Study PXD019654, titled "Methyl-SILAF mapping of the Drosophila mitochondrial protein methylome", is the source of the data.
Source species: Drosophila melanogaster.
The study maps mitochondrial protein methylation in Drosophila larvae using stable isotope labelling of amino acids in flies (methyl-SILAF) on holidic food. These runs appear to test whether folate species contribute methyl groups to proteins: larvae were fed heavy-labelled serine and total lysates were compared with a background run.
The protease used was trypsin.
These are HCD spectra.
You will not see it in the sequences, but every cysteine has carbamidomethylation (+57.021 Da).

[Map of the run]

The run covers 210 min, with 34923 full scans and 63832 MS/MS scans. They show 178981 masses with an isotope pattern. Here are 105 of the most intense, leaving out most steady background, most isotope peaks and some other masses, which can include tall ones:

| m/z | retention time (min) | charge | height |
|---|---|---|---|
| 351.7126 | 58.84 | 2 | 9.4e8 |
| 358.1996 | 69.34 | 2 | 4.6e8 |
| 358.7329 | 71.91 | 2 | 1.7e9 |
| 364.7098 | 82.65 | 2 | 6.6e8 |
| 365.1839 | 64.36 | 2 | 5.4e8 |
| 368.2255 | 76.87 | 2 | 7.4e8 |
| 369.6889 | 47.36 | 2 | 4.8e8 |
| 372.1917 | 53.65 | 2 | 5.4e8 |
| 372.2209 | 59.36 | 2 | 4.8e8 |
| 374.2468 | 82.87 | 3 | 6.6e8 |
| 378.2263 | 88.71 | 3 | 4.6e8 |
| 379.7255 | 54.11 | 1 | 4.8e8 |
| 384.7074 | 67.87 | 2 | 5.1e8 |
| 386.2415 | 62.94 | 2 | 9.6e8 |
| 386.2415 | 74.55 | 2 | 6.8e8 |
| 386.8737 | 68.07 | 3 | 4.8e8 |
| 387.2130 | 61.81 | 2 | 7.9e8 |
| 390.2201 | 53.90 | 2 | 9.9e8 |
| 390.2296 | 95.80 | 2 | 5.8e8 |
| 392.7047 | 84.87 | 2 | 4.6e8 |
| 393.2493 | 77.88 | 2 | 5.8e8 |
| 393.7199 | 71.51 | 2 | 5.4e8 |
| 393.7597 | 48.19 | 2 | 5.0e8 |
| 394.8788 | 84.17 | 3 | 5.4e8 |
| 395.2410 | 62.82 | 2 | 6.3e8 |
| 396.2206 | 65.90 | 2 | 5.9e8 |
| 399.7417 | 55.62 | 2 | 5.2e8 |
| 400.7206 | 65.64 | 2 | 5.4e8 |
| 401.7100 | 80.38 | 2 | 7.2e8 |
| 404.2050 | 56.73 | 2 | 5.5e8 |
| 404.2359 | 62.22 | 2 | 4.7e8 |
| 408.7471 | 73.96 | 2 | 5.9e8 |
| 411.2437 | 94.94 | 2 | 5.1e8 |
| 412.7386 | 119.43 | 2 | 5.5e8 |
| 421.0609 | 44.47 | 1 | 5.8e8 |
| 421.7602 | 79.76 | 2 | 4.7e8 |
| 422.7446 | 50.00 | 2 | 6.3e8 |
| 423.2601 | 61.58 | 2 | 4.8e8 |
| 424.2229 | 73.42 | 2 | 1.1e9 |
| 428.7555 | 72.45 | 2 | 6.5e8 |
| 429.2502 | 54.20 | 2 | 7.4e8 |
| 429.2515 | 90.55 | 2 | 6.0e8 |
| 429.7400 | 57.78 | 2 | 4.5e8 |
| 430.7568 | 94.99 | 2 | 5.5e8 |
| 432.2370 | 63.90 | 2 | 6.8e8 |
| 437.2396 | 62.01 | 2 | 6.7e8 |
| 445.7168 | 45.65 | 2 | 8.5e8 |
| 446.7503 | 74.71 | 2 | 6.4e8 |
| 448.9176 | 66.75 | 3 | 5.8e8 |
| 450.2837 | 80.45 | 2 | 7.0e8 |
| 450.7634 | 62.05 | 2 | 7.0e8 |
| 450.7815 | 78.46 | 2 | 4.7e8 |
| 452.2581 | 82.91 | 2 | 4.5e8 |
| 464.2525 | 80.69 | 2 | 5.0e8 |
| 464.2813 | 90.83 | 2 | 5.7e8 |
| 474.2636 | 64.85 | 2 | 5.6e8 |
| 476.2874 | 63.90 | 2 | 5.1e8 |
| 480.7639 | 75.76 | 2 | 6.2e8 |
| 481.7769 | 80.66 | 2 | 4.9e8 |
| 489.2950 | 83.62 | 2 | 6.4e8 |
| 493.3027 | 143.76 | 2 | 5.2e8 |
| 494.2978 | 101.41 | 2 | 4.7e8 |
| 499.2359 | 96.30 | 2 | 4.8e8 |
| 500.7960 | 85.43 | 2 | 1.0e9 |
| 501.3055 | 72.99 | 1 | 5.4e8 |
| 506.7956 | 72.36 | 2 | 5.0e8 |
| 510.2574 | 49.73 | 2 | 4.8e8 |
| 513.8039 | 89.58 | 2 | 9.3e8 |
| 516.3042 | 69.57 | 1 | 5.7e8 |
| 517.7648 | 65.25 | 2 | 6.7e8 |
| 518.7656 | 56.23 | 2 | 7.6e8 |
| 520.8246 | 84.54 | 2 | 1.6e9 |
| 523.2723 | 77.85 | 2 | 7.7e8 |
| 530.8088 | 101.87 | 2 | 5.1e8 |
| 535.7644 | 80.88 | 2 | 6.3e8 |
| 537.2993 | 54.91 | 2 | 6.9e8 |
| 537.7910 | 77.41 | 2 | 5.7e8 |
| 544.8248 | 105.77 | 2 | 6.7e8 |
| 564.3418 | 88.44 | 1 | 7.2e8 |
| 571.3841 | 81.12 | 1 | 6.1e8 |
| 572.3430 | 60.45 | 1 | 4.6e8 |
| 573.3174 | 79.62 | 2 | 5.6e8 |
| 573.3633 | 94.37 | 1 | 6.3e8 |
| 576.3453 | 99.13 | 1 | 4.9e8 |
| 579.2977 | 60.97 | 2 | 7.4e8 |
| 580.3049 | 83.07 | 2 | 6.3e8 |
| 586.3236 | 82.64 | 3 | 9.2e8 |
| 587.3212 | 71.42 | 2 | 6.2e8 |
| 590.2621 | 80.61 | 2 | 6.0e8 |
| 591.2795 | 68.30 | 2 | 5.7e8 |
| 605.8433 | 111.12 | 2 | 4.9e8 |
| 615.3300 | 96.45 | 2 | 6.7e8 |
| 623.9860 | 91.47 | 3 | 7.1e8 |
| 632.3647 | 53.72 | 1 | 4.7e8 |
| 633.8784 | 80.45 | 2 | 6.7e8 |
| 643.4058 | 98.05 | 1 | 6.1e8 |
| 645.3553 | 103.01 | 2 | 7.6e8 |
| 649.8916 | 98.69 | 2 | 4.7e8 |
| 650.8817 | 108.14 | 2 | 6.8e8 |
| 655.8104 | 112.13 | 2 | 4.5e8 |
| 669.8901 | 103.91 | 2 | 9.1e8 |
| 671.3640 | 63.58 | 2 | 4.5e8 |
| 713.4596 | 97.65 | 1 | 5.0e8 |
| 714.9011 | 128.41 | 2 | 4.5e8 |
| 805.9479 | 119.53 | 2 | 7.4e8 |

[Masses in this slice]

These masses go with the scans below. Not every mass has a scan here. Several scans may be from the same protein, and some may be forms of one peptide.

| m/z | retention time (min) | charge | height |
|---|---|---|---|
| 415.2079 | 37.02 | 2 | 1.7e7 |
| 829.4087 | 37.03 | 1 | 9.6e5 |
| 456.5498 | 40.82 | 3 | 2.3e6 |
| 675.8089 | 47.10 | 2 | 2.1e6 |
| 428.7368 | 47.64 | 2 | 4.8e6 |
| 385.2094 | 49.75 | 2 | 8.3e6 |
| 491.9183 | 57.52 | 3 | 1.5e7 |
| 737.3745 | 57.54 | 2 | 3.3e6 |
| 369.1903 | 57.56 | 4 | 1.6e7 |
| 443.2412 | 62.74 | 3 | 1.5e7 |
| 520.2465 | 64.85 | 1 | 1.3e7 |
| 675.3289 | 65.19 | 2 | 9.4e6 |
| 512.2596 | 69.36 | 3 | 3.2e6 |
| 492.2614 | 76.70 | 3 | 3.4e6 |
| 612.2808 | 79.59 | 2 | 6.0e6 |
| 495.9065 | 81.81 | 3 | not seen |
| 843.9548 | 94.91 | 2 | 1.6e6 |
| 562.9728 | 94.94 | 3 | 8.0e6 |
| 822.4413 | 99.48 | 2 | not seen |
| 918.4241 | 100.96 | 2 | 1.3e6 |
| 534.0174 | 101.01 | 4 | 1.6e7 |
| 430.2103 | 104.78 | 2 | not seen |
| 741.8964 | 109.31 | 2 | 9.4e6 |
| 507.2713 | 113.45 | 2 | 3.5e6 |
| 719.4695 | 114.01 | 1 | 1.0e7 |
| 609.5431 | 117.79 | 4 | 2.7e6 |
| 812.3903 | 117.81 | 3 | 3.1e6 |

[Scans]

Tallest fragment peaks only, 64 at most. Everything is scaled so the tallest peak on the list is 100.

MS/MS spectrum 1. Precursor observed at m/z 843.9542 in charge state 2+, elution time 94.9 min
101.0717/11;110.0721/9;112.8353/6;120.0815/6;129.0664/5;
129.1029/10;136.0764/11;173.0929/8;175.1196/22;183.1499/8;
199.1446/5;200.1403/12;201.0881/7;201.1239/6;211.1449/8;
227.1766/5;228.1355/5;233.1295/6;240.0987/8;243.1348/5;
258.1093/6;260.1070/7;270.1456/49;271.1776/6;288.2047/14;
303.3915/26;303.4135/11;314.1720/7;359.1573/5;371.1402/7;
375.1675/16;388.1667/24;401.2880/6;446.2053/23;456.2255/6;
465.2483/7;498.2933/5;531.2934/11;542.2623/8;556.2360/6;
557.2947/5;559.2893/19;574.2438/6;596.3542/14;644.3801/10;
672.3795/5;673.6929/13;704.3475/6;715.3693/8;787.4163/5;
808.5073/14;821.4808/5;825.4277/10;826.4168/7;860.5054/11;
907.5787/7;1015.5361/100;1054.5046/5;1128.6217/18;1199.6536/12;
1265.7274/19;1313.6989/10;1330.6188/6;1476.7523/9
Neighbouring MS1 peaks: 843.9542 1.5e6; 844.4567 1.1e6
Peak annotations:
ion	m/z
y8	1015.5361
PYNA internal	446.2053
y1	175.1196
b5	559.2893
y9	1128.6217
PYN internal	375.1675
y10	1199.6536
imm Q	101.0717
a5	531.2934
imm Y	136.0764
y11	1313.6989
a6	644.3801
y12	1476.7523
imm H	110.0721
b5-NH3	542.2623
b2	211.1449
a2	183.1499
y5	704.3475
y13 2+	787.4163
b6	672.3795
Matches:
1. IPYNALPLTQHYTR (secure, 99%)

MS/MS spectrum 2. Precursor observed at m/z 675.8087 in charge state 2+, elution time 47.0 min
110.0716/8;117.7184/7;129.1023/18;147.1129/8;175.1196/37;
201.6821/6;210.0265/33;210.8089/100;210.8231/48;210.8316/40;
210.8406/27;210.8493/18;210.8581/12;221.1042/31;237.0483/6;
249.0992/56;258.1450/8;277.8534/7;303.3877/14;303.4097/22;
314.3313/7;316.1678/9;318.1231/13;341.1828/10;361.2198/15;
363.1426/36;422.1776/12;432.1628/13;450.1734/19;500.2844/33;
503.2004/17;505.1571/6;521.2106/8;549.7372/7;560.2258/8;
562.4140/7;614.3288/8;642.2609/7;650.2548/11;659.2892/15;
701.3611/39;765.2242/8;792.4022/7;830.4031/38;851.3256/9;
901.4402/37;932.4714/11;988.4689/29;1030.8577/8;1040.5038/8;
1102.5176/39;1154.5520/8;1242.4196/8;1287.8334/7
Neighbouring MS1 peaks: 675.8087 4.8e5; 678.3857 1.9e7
Peak annotations:
ion	m/z
b2	249.0992
y10	1102.5176
y6	701.3611
y7	830.4031
y1	175.1196
y8	901.4402
b3	363.1426
y4	500.2844
a2	221.1042
y9	988.4689
b4	450.1734
b5-H2O	503.2004
b4-H2O	432.1628
a4	422.1776
b6	650.2548
b8	851.3256
y5	614.3288
b5	521.2106
imm H	110.0716
Matches:
1. [-17.0265]-QHNSAESNPVER (secure, 99%)

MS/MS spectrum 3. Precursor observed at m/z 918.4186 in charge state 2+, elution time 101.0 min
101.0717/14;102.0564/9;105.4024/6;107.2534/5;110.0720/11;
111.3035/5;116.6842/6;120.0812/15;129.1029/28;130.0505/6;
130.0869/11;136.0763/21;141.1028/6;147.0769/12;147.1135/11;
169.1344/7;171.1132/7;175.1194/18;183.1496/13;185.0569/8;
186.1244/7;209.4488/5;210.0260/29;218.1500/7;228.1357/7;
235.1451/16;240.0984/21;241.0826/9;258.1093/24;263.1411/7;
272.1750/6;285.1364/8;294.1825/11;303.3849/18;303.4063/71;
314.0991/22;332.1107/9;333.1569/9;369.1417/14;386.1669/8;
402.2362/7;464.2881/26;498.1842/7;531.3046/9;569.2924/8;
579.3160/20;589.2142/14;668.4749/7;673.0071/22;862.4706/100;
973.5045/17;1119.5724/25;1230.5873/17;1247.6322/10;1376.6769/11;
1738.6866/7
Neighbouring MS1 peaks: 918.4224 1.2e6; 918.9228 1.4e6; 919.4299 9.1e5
Peak annotations:
ion	m/z
y8	862.4706
y1-H2O	129.1029
y4	464.2881
y10	1119.5724
b3-H2O	314.0991
y5	579.3160
y9-NH3	973.5045
imm F	120.0812
imm Q	101.0717
b5	589.2142
y1	147.1135
y12	1376.6769
y1-NH3	130.0869
y2	294.1825
y11	1247.6322
b3	332.1107
imm E	102.0564
b2-H2O	185.0569
PSVDGL internal	569.2924
QEQ internal	386.1669
Matches:
1. DSEQEQEQPSVDGLFK (secure, 99%)

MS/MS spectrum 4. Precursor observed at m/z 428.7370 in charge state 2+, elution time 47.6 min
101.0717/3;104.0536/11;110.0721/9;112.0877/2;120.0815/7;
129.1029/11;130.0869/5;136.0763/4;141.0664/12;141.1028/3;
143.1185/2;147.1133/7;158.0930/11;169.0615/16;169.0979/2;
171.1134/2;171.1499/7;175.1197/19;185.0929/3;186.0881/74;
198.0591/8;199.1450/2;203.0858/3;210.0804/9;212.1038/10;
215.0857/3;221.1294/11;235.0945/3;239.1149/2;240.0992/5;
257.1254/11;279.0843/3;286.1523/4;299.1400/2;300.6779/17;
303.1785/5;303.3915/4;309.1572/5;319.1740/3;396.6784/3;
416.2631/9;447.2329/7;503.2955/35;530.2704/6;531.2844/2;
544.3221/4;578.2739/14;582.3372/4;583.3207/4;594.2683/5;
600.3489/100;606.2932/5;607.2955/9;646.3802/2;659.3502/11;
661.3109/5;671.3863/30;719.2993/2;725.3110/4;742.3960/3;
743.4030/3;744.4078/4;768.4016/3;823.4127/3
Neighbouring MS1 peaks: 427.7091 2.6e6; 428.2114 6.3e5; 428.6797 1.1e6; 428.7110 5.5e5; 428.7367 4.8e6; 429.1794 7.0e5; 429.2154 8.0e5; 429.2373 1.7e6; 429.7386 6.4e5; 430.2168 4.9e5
Peak annotations:
ion	m/z
y5	600.3489
b2	186.0881
y4	503.2955
y6	671.3863
y1	175.1197
y5 2+	300.6779
b2-NH3	169.0615
b3	257.1254
a2	158.0930
y3	416.2631
y2	303.1785
b3-NH3	240.0992
y5-NH3	583.3207
y5-H2O	582.3372
y2-NH3	286.1523
PS internal	185.0929
imm Q	101.0717
AP-CO internal	141.1028
y7-NH3	768.4016
b3-H2O	239.1149
AP internal	169.0979
imm R-NH3	112.0877
Matches:
1. ANAPSIQR (secure, 99%)

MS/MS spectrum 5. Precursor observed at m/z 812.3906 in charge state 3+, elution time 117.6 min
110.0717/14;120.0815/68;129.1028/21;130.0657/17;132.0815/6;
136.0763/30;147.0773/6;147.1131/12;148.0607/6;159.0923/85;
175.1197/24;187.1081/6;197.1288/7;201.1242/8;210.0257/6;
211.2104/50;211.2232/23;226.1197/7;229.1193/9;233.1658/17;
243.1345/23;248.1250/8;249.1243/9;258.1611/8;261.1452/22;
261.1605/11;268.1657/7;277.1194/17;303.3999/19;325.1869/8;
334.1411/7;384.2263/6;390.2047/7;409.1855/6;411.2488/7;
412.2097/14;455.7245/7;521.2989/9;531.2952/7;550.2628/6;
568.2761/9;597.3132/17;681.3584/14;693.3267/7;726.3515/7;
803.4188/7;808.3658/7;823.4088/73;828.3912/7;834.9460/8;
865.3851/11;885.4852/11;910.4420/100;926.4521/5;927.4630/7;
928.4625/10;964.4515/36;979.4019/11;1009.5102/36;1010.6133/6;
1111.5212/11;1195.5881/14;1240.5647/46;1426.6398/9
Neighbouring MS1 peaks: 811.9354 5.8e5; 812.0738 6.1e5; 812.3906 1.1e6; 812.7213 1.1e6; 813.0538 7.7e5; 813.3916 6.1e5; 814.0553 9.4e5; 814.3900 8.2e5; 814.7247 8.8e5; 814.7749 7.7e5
Peak annotations:
ion	m/z
y8	910.4420
imm W	159.0923
y7	823.4088
imm F	120.0815
b12	1240.5647
b10	964.4515
y9	1009.5102
y1	175.1197
FE internal	277.1194
y5	597.3132
y7 2+	412.2097
y10	1195.5881
imm H	110.0717
b9	865.3851
b11	1111.5212
y16 2+	928.4625
b13	1426.6398
FE-CO internal	249.1243
ID internal	229.1193
ID-CO internal	201.1242
b7	693.3267
y6	726.3515
b8	808.3658
y8 2+	455.7245
y3	411.2488
VS internal	187.1081
b4	409.1855
Matches:
1. GDVHGNIDGVFEWVSPEGEHVR (secure, 99%)

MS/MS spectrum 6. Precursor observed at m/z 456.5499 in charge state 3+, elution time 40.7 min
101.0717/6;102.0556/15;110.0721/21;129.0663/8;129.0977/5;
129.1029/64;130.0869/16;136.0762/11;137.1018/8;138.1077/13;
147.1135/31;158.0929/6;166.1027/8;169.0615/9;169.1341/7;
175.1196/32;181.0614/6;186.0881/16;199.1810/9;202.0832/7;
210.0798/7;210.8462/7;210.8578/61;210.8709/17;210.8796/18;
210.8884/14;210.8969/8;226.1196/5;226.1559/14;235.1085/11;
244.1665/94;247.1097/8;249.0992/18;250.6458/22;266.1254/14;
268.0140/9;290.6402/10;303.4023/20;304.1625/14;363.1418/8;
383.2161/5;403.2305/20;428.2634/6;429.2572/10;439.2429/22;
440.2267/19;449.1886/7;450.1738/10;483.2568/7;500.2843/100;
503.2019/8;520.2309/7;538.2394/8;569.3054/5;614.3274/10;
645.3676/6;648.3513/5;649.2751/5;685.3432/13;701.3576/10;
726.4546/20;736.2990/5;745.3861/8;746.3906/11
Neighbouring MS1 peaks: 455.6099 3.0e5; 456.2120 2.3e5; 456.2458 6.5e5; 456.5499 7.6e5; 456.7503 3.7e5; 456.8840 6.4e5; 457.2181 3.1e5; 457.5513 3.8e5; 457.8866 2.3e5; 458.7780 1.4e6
Compared with scan 2, the neutral mass is about 17.03 Da heavier. Shared peaks include scan 2's y1, y4, y5 and y6. Moved by the same mass: that scan's b2 to 266.1254, b5 to 538.2394.
Peak annotations:
ion	m/z
y4	500.2843
y1	175.1196
y4 2+	250.6458
imm H	110.0721
y3	403.2305
b2-NH3	249.0992
imm E	102.0556
y2	304.1625
b2	266.1254
b4-NH3	450.1738
y6	701.3576
y5	614.3274
b3-NH3	363.1418
b5	538.2394
b5-H2O	520.2309
b4-H2O	449.1886
y4-NH3	483.2568
y1-NH3	158.0929
a1	101.0717
b6-H2O	649.2751
b7-H2O	736.2990
Matches:
1. QHNSAESNPVER (secure, 99%)

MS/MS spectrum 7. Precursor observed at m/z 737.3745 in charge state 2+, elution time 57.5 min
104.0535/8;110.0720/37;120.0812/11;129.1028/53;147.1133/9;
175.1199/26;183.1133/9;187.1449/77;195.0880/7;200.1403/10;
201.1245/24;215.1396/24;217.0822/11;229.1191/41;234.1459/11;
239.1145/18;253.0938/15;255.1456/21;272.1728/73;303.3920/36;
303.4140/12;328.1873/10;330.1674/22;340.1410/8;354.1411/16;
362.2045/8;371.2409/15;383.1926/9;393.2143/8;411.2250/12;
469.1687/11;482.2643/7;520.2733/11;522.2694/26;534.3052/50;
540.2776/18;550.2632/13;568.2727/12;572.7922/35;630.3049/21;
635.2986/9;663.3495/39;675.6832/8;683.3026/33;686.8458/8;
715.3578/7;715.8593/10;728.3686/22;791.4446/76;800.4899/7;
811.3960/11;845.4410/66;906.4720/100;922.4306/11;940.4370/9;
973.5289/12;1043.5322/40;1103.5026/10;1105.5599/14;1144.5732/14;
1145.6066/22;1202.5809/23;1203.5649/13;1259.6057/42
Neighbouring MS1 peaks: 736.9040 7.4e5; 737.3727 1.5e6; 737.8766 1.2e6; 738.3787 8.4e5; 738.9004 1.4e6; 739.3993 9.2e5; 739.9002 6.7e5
Peak annotations:
ion	m/z
y7	906.4720
a2	187.1449
y6	791.4446
y2	272.1728
y4	534.3052
y10	1259.6057
LD internal	229.1191
y8	1043.5322
y5	663.3495
imm H	110.0720
y9 2+	572.7922
b6	683.3026
y8 2+	522.2694
y1	175.1199
b2	215.1396
LD-CO internal	201.1245
b10	1202.5809
parent-H2O 2+	728.3686
b3	330.1674
y10 2+	630.3049
y2-NH3	255.1456
a5	540.2776
TH internal	239.1145
DTH internal	354.1411
y3	371.2409
HD internal	253.0938
y9	1144.5732
b5-H2O	550.2632
b5	568.2727
DTHD internal	469.1687
DT internal	217.0822
b7	811.3960
b8-H2O	922.4306
b9	1103.5026
b8	940.4370
y11 2+	686.8458
Matches:
1. TLDTHDKEYVPR (secure, 99%)

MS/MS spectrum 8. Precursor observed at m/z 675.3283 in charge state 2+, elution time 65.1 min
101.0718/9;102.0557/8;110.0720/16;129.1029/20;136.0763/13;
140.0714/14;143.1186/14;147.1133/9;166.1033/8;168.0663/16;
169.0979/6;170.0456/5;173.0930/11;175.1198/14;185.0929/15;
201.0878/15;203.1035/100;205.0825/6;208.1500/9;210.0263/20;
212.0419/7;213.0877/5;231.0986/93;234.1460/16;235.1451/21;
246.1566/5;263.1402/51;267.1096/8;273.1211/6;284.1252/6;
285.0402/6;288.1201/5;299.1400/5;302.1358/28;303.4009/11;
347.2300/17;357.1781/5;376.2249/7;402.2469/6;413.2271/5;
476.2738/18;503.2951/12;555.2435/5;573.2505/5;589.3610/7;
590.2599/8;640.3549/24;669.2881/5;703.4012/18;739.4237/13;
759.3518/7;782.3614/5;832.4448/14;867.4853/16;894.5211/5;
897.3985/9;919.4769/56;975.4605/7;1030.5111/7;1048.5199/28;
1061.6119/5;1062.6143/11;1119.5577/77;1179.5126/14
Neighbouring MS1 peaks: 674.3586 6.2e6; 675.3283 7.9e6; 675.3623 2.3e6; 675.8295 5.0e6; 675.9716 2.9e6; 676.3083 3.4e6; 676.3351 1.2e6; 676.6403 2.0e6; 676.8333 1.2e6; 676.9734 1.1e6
Peak annotations:
ion	m/z
a2	203.1035
b2	231.0986
y10	1119.5577
y8	919.4769
y9	1048.5199
b3	302.1358
y1-H2O	129.1029
y4	476.2738
y6	703.4012
y3	347.2300
y2	234.1460
EA internal	201.0878
y7	832.4448
EA-CO internal	173.0930
y1	147.1133
imm E	102.0557
y9-H2O	1030.5111
y5	589.3610
b3-H2O	284.1252
b2-H2O	213.0877
AES internal	288.1201
ENL internal	357.1781
Matches:
1. TEAESENLELSK (secure, 99%)

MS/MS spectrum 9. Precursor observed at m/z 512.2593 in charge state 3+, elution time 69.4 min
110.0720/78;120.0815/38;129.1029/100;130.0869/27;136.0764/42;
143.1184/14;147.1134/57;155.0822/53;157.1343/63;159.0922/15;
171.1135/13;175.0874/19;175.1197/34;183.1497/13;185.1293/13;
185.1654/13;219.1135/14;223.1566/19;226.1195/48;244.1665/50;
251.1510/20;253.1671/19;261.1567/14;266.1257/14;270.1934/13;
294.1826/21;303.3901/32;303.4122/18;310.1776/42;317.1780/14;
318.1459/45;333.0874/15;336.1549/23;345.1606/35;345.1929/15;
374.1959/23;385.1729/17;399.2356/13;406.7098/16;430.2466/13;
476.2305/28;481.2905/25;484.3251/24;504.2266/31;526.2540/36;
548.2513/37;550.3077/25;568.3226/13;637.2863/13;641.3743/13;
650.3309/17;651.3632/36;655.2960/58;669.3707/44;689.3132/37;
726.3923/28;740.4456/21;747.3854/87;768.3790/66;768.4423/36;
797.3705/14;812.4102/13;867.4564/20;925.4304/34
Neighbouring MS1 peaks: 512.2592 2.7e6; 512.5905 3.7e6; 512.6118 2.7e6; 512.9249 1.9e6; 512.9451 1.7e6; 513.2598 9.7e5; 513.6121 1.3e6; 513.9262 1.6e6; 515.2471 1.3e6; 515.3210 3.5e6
Peak annotations:
ion	m/z
y1-H2O	129.1029
y6	747.3854
imm H	110.0720
y1	147.1134
y2	244.1665
PGY internal	318.1459
imm Y	136.0764
b6	689.3132
b6 2+	345.1606
b9-NH3	925.4304
PGYW internal	504.2266
y1-NH3	130.0869
b6-H2O 2+	336.1549
y6 2+	374.1959
y5	650.3309
b3-H2O	385.1729
imm W	159.0922
b2	266.1257
y3	430.2466
Matches:
1. HQHATNVPGYWPK (secure, 99%)
Probable co-eluting peptide: LRPNSTVIESEYK, 3+, precursor 512.61. Ions: b2 270.1934, y2 310.1776, b4 481.2905, y4 526.2540, b5 568.3226, y5 655.2960, b6 669.3707, y6 768.3790, b7 768.4423

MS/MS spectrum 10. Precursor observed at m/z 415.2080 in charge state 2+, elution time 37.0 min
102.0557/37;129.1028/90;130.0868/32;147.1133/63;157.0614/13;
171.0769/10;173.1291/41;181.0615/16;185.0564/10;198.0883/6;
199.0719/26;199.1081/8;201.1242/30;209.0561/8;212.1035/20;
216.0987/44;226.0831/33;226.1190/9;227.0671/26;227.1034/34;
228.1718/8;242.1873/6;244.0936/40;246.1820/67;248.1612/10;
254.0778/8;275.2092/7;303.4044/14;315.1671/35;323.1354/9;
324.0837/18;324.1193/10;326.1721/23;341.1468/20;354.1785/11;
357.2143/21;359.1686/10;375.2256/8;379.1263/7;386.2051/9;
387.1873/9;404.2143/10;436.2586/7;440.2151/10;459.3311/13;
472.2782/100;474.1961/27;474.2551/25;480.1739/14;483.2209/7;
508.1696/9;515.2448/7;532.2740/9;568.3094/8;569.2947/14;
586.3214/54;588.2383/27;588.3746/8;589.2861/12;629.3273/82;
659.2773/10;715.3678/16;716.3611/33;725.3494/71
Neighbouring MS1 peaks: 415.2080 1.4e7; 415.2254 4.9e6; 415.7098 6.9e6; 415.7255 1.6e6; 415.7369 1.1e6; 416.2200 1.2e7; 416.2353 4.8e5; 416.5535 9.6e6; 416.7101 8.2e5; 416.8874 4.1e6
Peak annotations:
ion	m/z
y4	472.2782
y1-H2O	129.1028
y2	246.1820
y1	147.1133
y5	586.3214
a2	216.0987
b2	244.0936
imm E	102.0557
b2-H2O	226.0831
y1-NH3	130.0868
b2-NH3	227.0671
PEV internal	326.1721
y3-H2O	357.2143
ENP internal	341.1468
y6	715.3678
y5-NH3	569.2947
NPEV internal	440.2151
ENP-H2O internal	323.1354
y3	375.2256
y5-H2O	568.3094
y2-H2O	228.1718
Matches:
1. NENPEVK (secure, 99%)

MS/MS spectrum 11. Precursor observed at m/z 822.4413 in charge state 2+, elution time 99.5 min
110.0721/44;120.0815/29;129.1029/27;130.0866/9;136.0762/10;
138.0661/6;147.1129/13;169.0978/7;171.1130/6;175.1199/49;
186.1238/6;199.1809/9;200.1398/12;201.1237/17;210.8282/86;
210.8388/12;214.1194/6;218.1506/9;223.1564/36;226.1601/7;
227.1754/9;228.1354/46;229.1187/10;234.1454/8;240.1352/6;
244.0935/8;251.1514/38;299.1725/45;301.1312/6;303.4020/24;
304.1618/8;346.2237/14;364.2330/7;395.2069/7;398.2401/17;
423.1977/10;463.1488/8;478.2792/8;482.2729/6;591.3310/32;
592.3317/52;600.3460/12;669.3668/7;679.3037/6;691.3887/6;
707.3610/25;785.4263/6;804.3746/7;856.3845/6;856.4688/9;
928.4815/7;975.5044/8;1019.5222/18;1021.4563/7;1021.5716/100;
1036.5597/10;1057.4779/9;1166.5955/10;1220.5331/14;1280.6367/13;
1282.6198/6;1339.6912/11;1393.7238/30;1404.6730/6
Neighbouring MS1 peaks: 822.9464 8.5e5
Peak annotations:
ion	m/z
y1	175.1199
imm H	110.0721
b2	251.1514
a2	223.1564
y12	1393.7238
imm F	120.0815
y9	1019.5222
b3-H2O	346.2237
y11	1280.6367
y5	600.3460
imm Y	136.0762
y10	1166.5955
y8	856.4688
b4	478.2792
b3	364.2330
y7	785.4263
Matches:
1. HLLNFYANAPSIQR (secure, 99%)

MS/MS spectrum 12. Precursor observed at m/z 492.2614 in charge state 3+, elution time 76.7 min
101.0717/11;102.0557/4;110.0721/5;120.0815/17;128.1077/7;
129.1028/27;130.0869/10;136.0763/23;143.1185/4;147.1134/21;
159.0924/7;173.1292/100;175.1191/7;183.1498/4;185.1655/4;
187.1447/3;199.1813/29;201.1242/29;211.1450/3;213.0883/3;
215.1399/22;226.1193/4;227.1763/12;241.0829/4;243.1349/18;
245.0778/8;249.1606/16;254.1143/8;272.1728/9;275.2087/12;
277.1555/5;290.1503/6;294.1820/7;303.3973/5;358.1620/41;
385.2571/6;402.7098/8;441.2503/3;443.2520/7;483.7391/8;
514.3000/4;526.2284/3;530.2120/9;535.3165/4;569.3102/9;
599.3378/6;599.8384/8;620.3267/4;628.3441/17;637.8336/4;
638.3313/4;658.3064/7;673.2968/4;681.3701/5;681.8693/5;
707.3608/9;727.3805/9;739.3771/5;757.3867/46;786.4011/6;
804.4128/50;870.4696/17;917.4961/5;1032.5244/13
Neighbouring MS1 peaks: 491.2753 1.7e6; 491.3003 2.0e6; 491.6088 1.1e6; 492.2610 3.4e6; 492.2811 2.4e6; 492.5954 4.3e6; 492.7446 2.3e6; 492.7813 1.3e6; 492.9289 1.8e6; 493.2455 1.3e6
Peak annotations:
ion	m/z
a2	173.1292
y7	804.4128
LED internal	358.1620
b2	201.1242
y1-H2O	129.1028
y1	147.1134
y9	1032.5244
y2	275.2087
y1-NH3	130.0869
y6	707.3608
PSETD internal	530.2120
y7 2+	402.7098
b4	443.2520
PSETDK internal	658.3064
y7-H2O	786.4011
y8	917.4961
imm E	102.0557
y5	620.3267
y11 2+ M+1	638.3313
y11 2+	637.8336
Matches:
1. TVLEDLPSETDKK (secure, 99%)

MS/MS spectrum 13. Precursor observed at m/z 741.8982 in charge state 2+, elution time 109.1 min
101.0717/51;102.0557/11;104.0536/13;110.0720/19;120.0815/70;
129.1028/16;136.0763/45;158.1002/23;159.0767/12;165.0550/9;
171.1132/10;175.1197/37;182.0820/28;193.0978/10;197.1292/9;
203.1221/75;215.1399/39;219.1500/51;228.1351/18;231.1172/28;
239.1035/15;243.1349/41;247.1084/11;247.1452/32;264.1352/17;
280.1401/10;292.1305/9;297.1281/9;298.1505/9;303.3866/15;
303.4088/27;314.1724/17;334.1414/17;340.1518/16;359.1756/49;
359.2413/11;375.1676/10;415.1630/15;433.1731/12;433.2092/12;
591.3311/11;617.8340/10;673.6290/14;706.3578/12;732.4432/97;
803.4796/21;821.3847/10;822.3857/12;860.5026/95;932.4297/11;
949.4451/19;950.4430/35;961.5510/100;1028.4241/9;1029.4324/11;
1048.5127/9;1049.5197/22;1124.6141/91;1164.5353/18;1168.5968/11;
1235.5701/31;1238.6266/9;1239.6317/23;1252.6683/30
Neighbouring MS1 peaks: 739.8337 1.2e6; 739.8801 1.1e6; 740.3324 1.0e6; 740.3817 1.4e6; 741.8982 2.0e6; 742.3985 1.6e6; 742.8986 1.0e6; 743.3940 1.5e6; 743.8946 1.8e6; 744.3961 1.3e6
Peak annotations:
ion	m/z
y9	961.5510
y6	732.4432
y8	860.5026
y10	1124.6141
a2	203.1221
imm Q	101.0717
b3	359.1756
imm Y	136.0763
y1	175.1197
y11	1252.6683
b2	231.1172
y7	803.4796
VQ internal	228.1351
QY-CO internal	264.1352
imm M	104.0536
TG internal	159.0767
y3	359.2413
y11-H2O 2+	617.8340
QY internal	292.1305
Matches:
1. MVQYTGAPYLALR (secure, 99%)

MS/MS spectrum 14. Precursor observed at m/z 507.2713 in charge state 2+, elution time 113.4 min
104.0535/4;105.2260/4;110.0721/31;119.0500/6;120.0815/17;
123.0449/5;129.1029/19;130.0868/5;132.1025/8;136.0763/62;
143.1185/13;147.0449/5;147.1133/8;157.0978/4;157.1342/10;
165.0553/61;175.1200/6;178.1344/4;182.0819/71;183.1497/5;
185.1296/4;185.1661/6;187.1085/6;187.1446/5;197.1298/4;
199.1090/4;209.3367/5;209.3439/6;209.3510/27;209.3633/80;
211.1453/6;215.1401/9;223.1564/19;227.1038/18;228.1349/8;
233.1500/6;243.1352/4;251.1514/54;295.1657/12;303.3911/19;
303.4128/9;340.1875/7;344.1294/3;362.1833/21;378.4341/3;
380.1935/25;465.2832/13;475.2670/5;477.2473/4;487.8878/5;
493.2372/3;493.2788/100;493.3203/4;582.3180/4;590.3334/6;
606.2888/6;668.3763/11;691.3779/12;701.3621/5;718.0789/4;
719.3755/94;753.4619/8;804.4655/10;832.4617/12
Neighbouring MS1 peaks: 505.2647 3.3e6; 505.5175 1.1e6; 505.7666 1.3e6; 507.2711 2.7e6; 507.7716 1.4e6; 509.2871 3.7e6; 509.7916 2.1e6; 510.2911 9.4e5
Peak annotations:
ion	m/z
b4	493.2788
b6	719.3755
y1	182.0819
imm Y	136.0763
b2	251.1514
imm H	110.0721
b3	380.1935
b3-H2O	362.1833
a2	223.1564
PE internal	227.1038
a4	465.2832
b7	832.4617
a6	691.3779
y2	295.1657
a7	804.4655
LE-CO internal	215.1401
ELP internal	340.1875
b5	590.3334
LP internal	211.1453
b4-H2O	475.2670
b6-H2O	701.3621
LP-CO internal	183.1497
LE internal	243.1352
PE-CO internal	199.1090
Matches:
1. HLELPEIY (secure, 99%)

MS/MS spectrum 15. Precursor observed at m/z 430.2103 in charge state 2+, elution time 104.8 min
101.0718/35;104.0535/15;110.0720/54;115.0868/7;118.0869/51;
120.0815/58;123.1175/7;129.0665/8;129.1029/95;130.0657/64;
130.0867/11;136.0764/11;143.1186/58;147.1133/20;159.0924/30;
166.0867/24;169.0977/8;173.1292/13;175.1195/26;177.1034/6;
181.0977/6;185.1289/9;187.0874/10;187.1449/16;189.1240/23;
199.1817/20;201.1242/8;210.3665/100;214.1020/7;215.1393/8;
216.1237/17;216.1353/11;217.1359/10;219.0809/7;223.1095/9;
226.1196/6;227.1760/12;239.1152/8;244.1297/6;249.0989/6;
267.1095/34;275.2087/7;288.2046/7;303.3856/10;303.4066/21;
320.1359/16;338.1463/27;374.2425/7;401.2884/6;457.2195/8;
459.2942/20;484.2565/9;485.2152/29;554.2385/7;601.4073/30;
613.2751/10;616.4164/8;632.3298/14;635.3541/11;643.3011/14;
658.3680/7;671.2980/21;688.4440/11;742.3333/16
Peak annotations:
ion	m/z
imm F	120.0815
imm H	110.0720
y1	118.0869
b2	267.1095
imm W	159.0924
b4	485.2152
b3	338.1463
y2	189.1240
b5	671.2980
b6	742.3333
b3-H2O	320.1359
a5	643.3011
a2	239.1152
a4	457.2195
b2-H2O	249.0989
Matches:
1. HEAFWAV (probable, 95%)

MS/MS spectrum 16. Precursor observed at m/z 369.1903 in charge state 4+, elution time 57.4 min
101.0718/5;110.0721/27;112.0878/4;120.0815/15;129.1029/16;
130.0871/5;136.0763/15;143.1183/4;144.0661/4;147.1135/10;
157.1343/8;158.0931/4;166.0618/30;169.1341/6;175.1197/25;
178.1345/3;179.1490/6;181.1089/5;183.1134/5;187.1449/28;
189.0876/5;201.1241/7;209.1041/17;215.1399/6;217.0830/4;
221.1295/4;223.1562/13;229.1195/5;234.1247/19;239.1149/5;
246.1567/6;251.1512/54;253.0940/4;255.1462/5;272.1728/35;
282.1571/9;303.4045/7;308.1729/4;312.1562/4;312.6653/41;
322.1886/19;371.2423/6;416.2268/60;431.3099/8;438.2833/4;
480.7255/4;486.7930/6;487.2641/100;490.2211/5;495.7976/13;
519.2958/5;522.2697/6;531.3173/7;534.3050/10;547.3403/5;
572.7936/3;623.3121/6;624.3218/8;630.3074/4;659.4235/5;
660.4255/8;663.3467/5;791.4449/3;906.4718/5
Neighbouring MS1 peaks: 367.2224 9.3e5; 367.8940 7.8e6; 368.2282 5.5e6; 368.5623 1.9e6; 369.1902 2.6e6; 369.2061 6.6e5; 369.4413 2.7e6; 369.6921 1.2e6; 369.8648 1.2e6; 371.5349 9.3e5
The same neutral mass as scan 7, in a different charge state and at about the same time. Shared peaks include that scan's y3, y4, y5, y6, y7, y8 2+, y9 2+ and y10 2+.
Peak annotations:
ion	m/z
y2	272.1728
a2	187.1449
imm H	110.0721
y1	175.1197
imm Y	136.0763
y4	534.3050
y8 2+	522.2697
y3	371.2423
b2	215.1399
y5	663.3467
y7	906.4718
y2-NH3	255.1462
y1-NH3	158.0931
b3-H2O	312.1562
y10 2+	630.3074
imm R-NH3	112.0878
y6	791.4449
y9 2+	572.7936
Matches:
1. TLDTHDKEYVPR (secure, 99%)

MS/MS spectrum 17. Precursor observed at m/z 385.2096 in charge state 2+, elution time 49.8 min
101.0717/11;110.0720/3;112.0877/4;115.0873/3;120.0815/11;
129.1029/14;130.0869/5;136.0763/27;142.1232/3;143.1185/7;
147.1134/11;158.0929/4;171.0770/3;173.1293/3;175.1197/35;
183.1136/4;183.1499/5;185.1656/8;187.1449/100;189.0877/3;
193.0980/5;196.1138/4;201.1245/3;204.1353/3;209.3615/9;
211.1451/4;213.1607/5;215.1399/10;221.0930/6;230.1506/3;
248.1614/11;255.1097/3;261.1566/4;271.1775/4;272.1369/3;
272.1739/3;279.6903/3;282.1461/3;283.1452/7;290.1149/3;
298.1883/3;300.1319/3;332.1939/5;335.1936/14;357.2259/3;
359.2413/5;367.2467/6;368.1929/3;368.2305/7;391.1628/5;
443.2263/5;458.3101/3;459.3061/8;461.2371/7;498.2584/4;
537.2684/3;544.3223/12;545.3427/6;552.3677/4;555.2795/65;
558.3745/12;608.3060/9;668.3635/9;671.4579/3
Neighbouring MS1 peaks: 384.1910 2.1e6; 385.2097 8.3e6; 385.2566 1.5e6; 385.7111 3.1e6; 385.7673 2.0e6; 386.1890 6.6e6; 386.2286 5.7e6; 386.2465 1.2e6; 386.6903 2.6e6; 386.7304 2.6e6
Peak annotations:
ion	m/z
a2	187.1449
y5	555.2795
imm Y	136.0763
y1-H2O	129.1029
y3	335.1936
y2	248.1614
y1	147.1134
b2	215.1399
y6	668.3635
GY internal	221.0930
GY-CO internal	193.0980
y1-NH3	130.0869
y4	498.2584
y2-H2O	230.1506
y5-H2O	537.2684
ST-H2O internal	171.0770
ST internal	189.0877
Matches:
1. TLGYSTK (secure, 99%)
Probable co-eluting peptide: YFEAGGK, 2+, precursor 386.19. Ions: y2 204.1353, y3 261.1566, y4 332.1939, y5 461.2371, y6 608.3060

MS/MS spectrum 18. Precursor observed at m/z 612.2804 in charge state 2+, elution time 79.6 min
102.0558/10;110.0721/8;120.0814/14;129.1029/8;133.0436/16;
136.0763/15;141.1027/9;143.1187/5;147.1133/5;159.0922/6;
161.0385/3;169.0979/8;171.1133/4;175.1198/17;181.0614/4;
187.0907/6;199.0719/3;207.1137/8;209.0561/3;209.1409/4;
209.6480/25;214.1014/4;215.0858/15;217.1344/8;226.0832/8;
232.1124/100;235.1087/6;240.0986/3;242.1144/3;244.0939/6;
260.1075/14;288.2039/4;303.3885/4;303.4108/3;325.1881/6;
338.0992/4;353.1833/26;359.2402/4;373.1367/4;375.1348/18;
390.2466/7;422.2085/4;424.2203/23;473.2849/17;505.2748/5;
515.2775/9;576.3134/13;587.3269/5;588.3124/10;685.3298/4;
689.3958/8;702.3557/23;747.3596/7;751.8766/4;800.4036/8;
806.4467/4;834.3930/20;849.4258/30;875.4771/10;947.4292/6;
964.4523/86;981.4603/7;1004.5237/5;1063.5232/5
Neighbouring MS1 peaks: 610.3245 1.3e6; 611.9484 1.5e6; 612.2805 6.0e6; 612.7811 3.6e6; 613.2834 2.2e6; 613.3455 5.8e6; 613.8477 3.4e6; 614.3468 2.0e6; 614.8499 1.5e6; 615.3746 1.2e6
Peak annotations:
ion	m/z
a2	232.1124
y8	964.4523
y7	849.4258
y6	702.3557
b3	375.1348
y4	473.2849
y1	175.1198
a1	133.0436
b2	260.1075
imm F	120.0814
y5	588.3124
y8-NH3	947.4292
y9	1063.5232
y3	359.2402
y2	288.2039
y6-NH3	685.3298
Matches:
1. CVDFNDNALR (secure, 99%)

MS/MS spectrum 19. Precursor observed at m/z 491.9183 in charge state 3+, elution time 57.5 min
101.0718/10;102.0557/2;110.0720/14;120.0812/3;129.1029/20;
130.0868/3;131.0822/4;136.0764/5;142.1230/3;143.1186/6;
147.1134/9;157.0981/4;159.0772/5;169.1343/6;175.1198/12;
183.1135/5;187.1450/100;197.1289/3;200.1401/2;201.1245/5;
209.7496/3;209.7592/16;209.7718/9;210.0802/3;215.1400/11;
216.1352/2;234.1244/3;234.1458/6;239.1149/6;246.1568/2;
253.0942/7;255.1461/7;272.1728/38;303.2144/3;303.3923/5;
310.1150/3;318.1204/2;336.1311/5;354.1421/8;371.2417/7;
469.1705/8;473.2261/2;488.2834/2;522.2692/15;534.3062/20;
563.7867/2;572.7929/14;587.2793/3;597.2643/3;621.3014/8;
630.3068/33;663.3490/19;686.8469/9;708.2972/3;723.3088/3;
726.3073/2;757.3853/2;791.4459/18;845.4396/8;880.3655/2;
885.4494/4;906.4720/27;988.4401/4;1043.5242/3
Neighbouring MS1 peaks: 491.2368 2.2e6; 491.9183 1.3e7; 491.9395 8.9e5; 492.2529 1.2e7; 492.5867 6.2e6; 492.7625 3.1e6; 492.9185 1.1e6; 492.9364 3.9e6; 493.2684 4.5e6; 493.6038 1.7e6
Same neutral mass as scan 16, at another charge and at about the same time. Shared peaks include scan 16's y3, y4, y5, y6, y7, y8 2+, y9 2+ and y10 2+.
Peak annotations:
ion	m/z
a2	187.1450
y2	272.1728
y10 2+	630.3068
y7	906.4720
y4	534.3062
y5	663.3490
y6	791.4459
y8 2+	522.2692
imm H	110.0720
y9 2+	572.7929
y1	175.1198
b2	215.1400
y11 2+	686.8469
DTH internal	354.1421
DTHD internal	469.1705
y10-H2O 2+	621.3014
y3	371.2417
HD internal	253.0942
y2-NH3	255.1461
TH internal	239.1149
imm Y	136.0764
DTH-H2O internal	336.1311
b2-H2O	197.1289
y8	1043.5242
imm E	102.0557
y9-H2O 2+	563.7867
Matches:
1. TLDTHDKEYVPR (secure, 99%)

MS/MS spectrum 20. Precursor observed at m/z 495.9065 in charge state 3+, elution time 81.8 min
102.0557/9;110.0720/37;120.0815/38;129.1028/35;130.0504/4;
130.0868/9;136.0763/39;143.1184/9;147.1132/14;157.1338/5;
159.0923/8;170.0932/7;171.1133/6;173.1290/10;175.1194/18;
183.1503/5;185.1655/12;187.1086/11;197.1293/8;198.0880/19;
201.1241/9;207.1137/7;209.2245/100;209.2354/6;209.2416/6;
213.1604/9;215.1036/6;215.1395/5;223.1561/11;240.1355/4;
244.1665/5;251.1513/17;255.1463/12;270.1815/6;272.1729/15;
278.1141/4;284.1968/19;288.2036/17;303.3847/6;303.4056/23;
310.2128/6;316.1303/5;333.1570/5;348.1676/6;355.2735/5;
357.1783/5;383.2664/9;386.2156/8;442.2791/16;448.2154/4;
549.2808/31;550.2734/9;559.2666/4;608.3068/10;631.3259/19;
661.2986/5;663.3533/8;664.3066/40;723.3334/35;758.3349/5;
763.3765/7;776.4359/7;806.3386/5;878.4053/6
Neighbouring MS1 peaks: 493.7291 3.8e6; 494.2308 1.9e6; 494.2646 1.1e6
Peak annotations:
ion	m/z
y5	664.3066
imm Y	136.0763
imm H	110.0720
b6	723.3334
y4	549.2808
y1	175.1194
b2	251.1513
y2	272.1729
y2-NH3	255.1463
a2	223.1561
b5	608.3068
imm E	102.0557
y3	386.2156
y6	763.3765
b3-H2O	348.1676
y7	878.4053
Matches:
1. HLDELDVDYNPR (secure, 99%)

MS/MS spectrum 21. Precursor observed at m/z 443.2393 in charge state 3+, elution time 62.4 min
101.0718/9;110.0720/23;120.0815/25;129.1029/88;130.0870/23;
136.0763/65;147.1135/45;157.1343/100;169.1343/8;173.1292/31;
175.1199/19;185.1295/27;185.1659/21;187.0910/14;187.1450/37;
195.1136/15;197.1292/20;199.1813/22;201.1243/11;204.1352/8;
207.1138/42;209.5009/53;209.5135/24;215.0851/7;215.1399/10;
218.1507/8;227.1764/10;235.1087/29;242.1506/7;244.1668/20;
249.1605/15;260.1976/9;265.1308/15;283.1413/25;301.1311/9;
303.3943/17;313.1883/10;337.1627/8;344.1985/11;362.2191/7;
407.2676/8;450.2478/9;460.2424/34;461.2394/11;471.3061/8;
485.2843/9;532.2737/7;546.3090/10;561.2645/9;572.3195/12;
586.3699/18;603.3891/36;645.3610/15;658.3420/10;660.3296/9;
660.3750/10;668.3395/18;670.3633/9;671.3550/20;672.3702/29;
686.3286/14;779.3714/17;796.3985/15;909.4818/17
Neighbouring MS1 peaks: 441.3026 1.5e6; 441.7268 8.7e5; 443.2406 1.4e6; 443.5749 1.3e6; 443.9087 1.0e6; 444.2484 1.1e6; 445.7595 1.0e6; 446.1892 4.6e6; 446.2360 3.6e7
Peak annotations:
ion	m/z
a2	157.1343
imm Y	136.0763
y4	460.2424
b2	185.1295
imm H	110.0720
y6	668.3395
y7-NH3	779.3714
y8	909.4818
y7	796.3985
b6	660.3750
IQA internal	313.1883
IQAH internal	450.2478
imm Q	101.0718
QAH internal	337.1627
Matches:
1. AIAYIQAHPSKE (probable, 90%)

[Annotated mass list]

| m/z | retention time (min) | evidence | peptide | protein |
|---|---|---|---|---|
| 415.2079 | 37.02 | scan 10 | NENPEVK | Lcp4 |
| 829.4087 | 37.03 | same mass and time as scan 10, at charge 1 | NENPEVK | Lcp4 |
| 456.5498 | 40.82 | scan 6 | QHNSAESNPVER | mRpS30 |
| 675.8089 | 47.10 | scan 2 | [-17.0265]-QHNSAESNPVER | mRpS30 |
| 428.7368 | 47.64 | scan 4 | ANAPSIQR | mRpS30 |
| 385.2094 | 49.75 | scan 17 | TLGYSTK | mRpS30 |
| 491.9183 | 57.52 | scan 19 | TLDTHDKEYVPR | mRpS30 |
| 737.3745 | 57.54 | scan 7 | TLDTHDKEYVPR | mRpS30 |
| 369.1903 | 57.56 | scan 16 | TLDTHDKEYVPR | mRpS30 |
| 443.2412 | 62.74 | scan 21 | AIAYIQAHPSKE | Lcp4 |
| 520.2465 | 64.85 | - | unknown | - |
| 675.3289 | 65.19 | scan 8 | TEAESENLELSK | mRpS30 |
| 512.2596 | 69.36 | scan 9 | HQHATNVPGYWPK | mRpS30 |
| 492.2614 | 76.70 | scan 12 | TVLEDLPSETDKK | mRpS30 |
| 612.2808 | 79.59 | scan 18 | CVDFNDNALR | mRpS30 |
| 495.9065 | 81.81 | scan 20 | HLDELDVDYNPR | mRpS30 |
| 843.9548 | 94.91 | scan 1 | IPYNALPLTQHYTR | mRpS30 |
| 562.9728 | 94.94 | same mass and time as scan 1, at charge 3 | IPYNALPLTQHYTR | mRpS30 |
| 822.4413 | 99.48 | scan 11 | HLLNFYANAPSIQR | mRpS30 |
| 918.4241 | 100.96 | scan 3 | DSEQEQEQPSVDGLFK | mRpS30 |
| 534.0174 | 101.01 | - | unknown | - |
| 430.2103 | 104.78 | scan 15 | HEAFWAV | mRpS30 |
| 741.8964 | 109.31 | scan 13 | MVQYTGAPYLALR | mRpS30 |
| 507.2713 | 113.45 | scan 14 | HLELPEIY | mRpS30 |
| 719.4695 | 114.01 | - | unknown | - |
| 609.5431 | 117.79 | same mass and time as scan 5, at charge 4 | GDVHGNIDGVFEWVSPEGEHVR | Lcp4 |
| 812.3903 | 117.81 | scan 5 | GDVHGNIDGVFEWVSPEGEHVR | Lcp4 |

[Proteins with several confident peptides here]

- Scans 1, 2, 3, 4, 6, 7, 8, 9, 11, 12, 13, 14, 15, 16, 17, 18, 19 and 20: 15 peptides of GH05406p (mRpS30, Q9VXP3). These scans cover residues 89-115, 120-135, 158-169, 195-213, 243-255, 265-276, 287-306, 426-449, 488-495 and 527-538 of its 557 residues.
- Scans 5, 10 and 21: 3 peptides of Larval cuticle protein 4 (Lcp4, P07189). These scans cover residues 17-23, 50-71 and 101-112 of its 112 residues.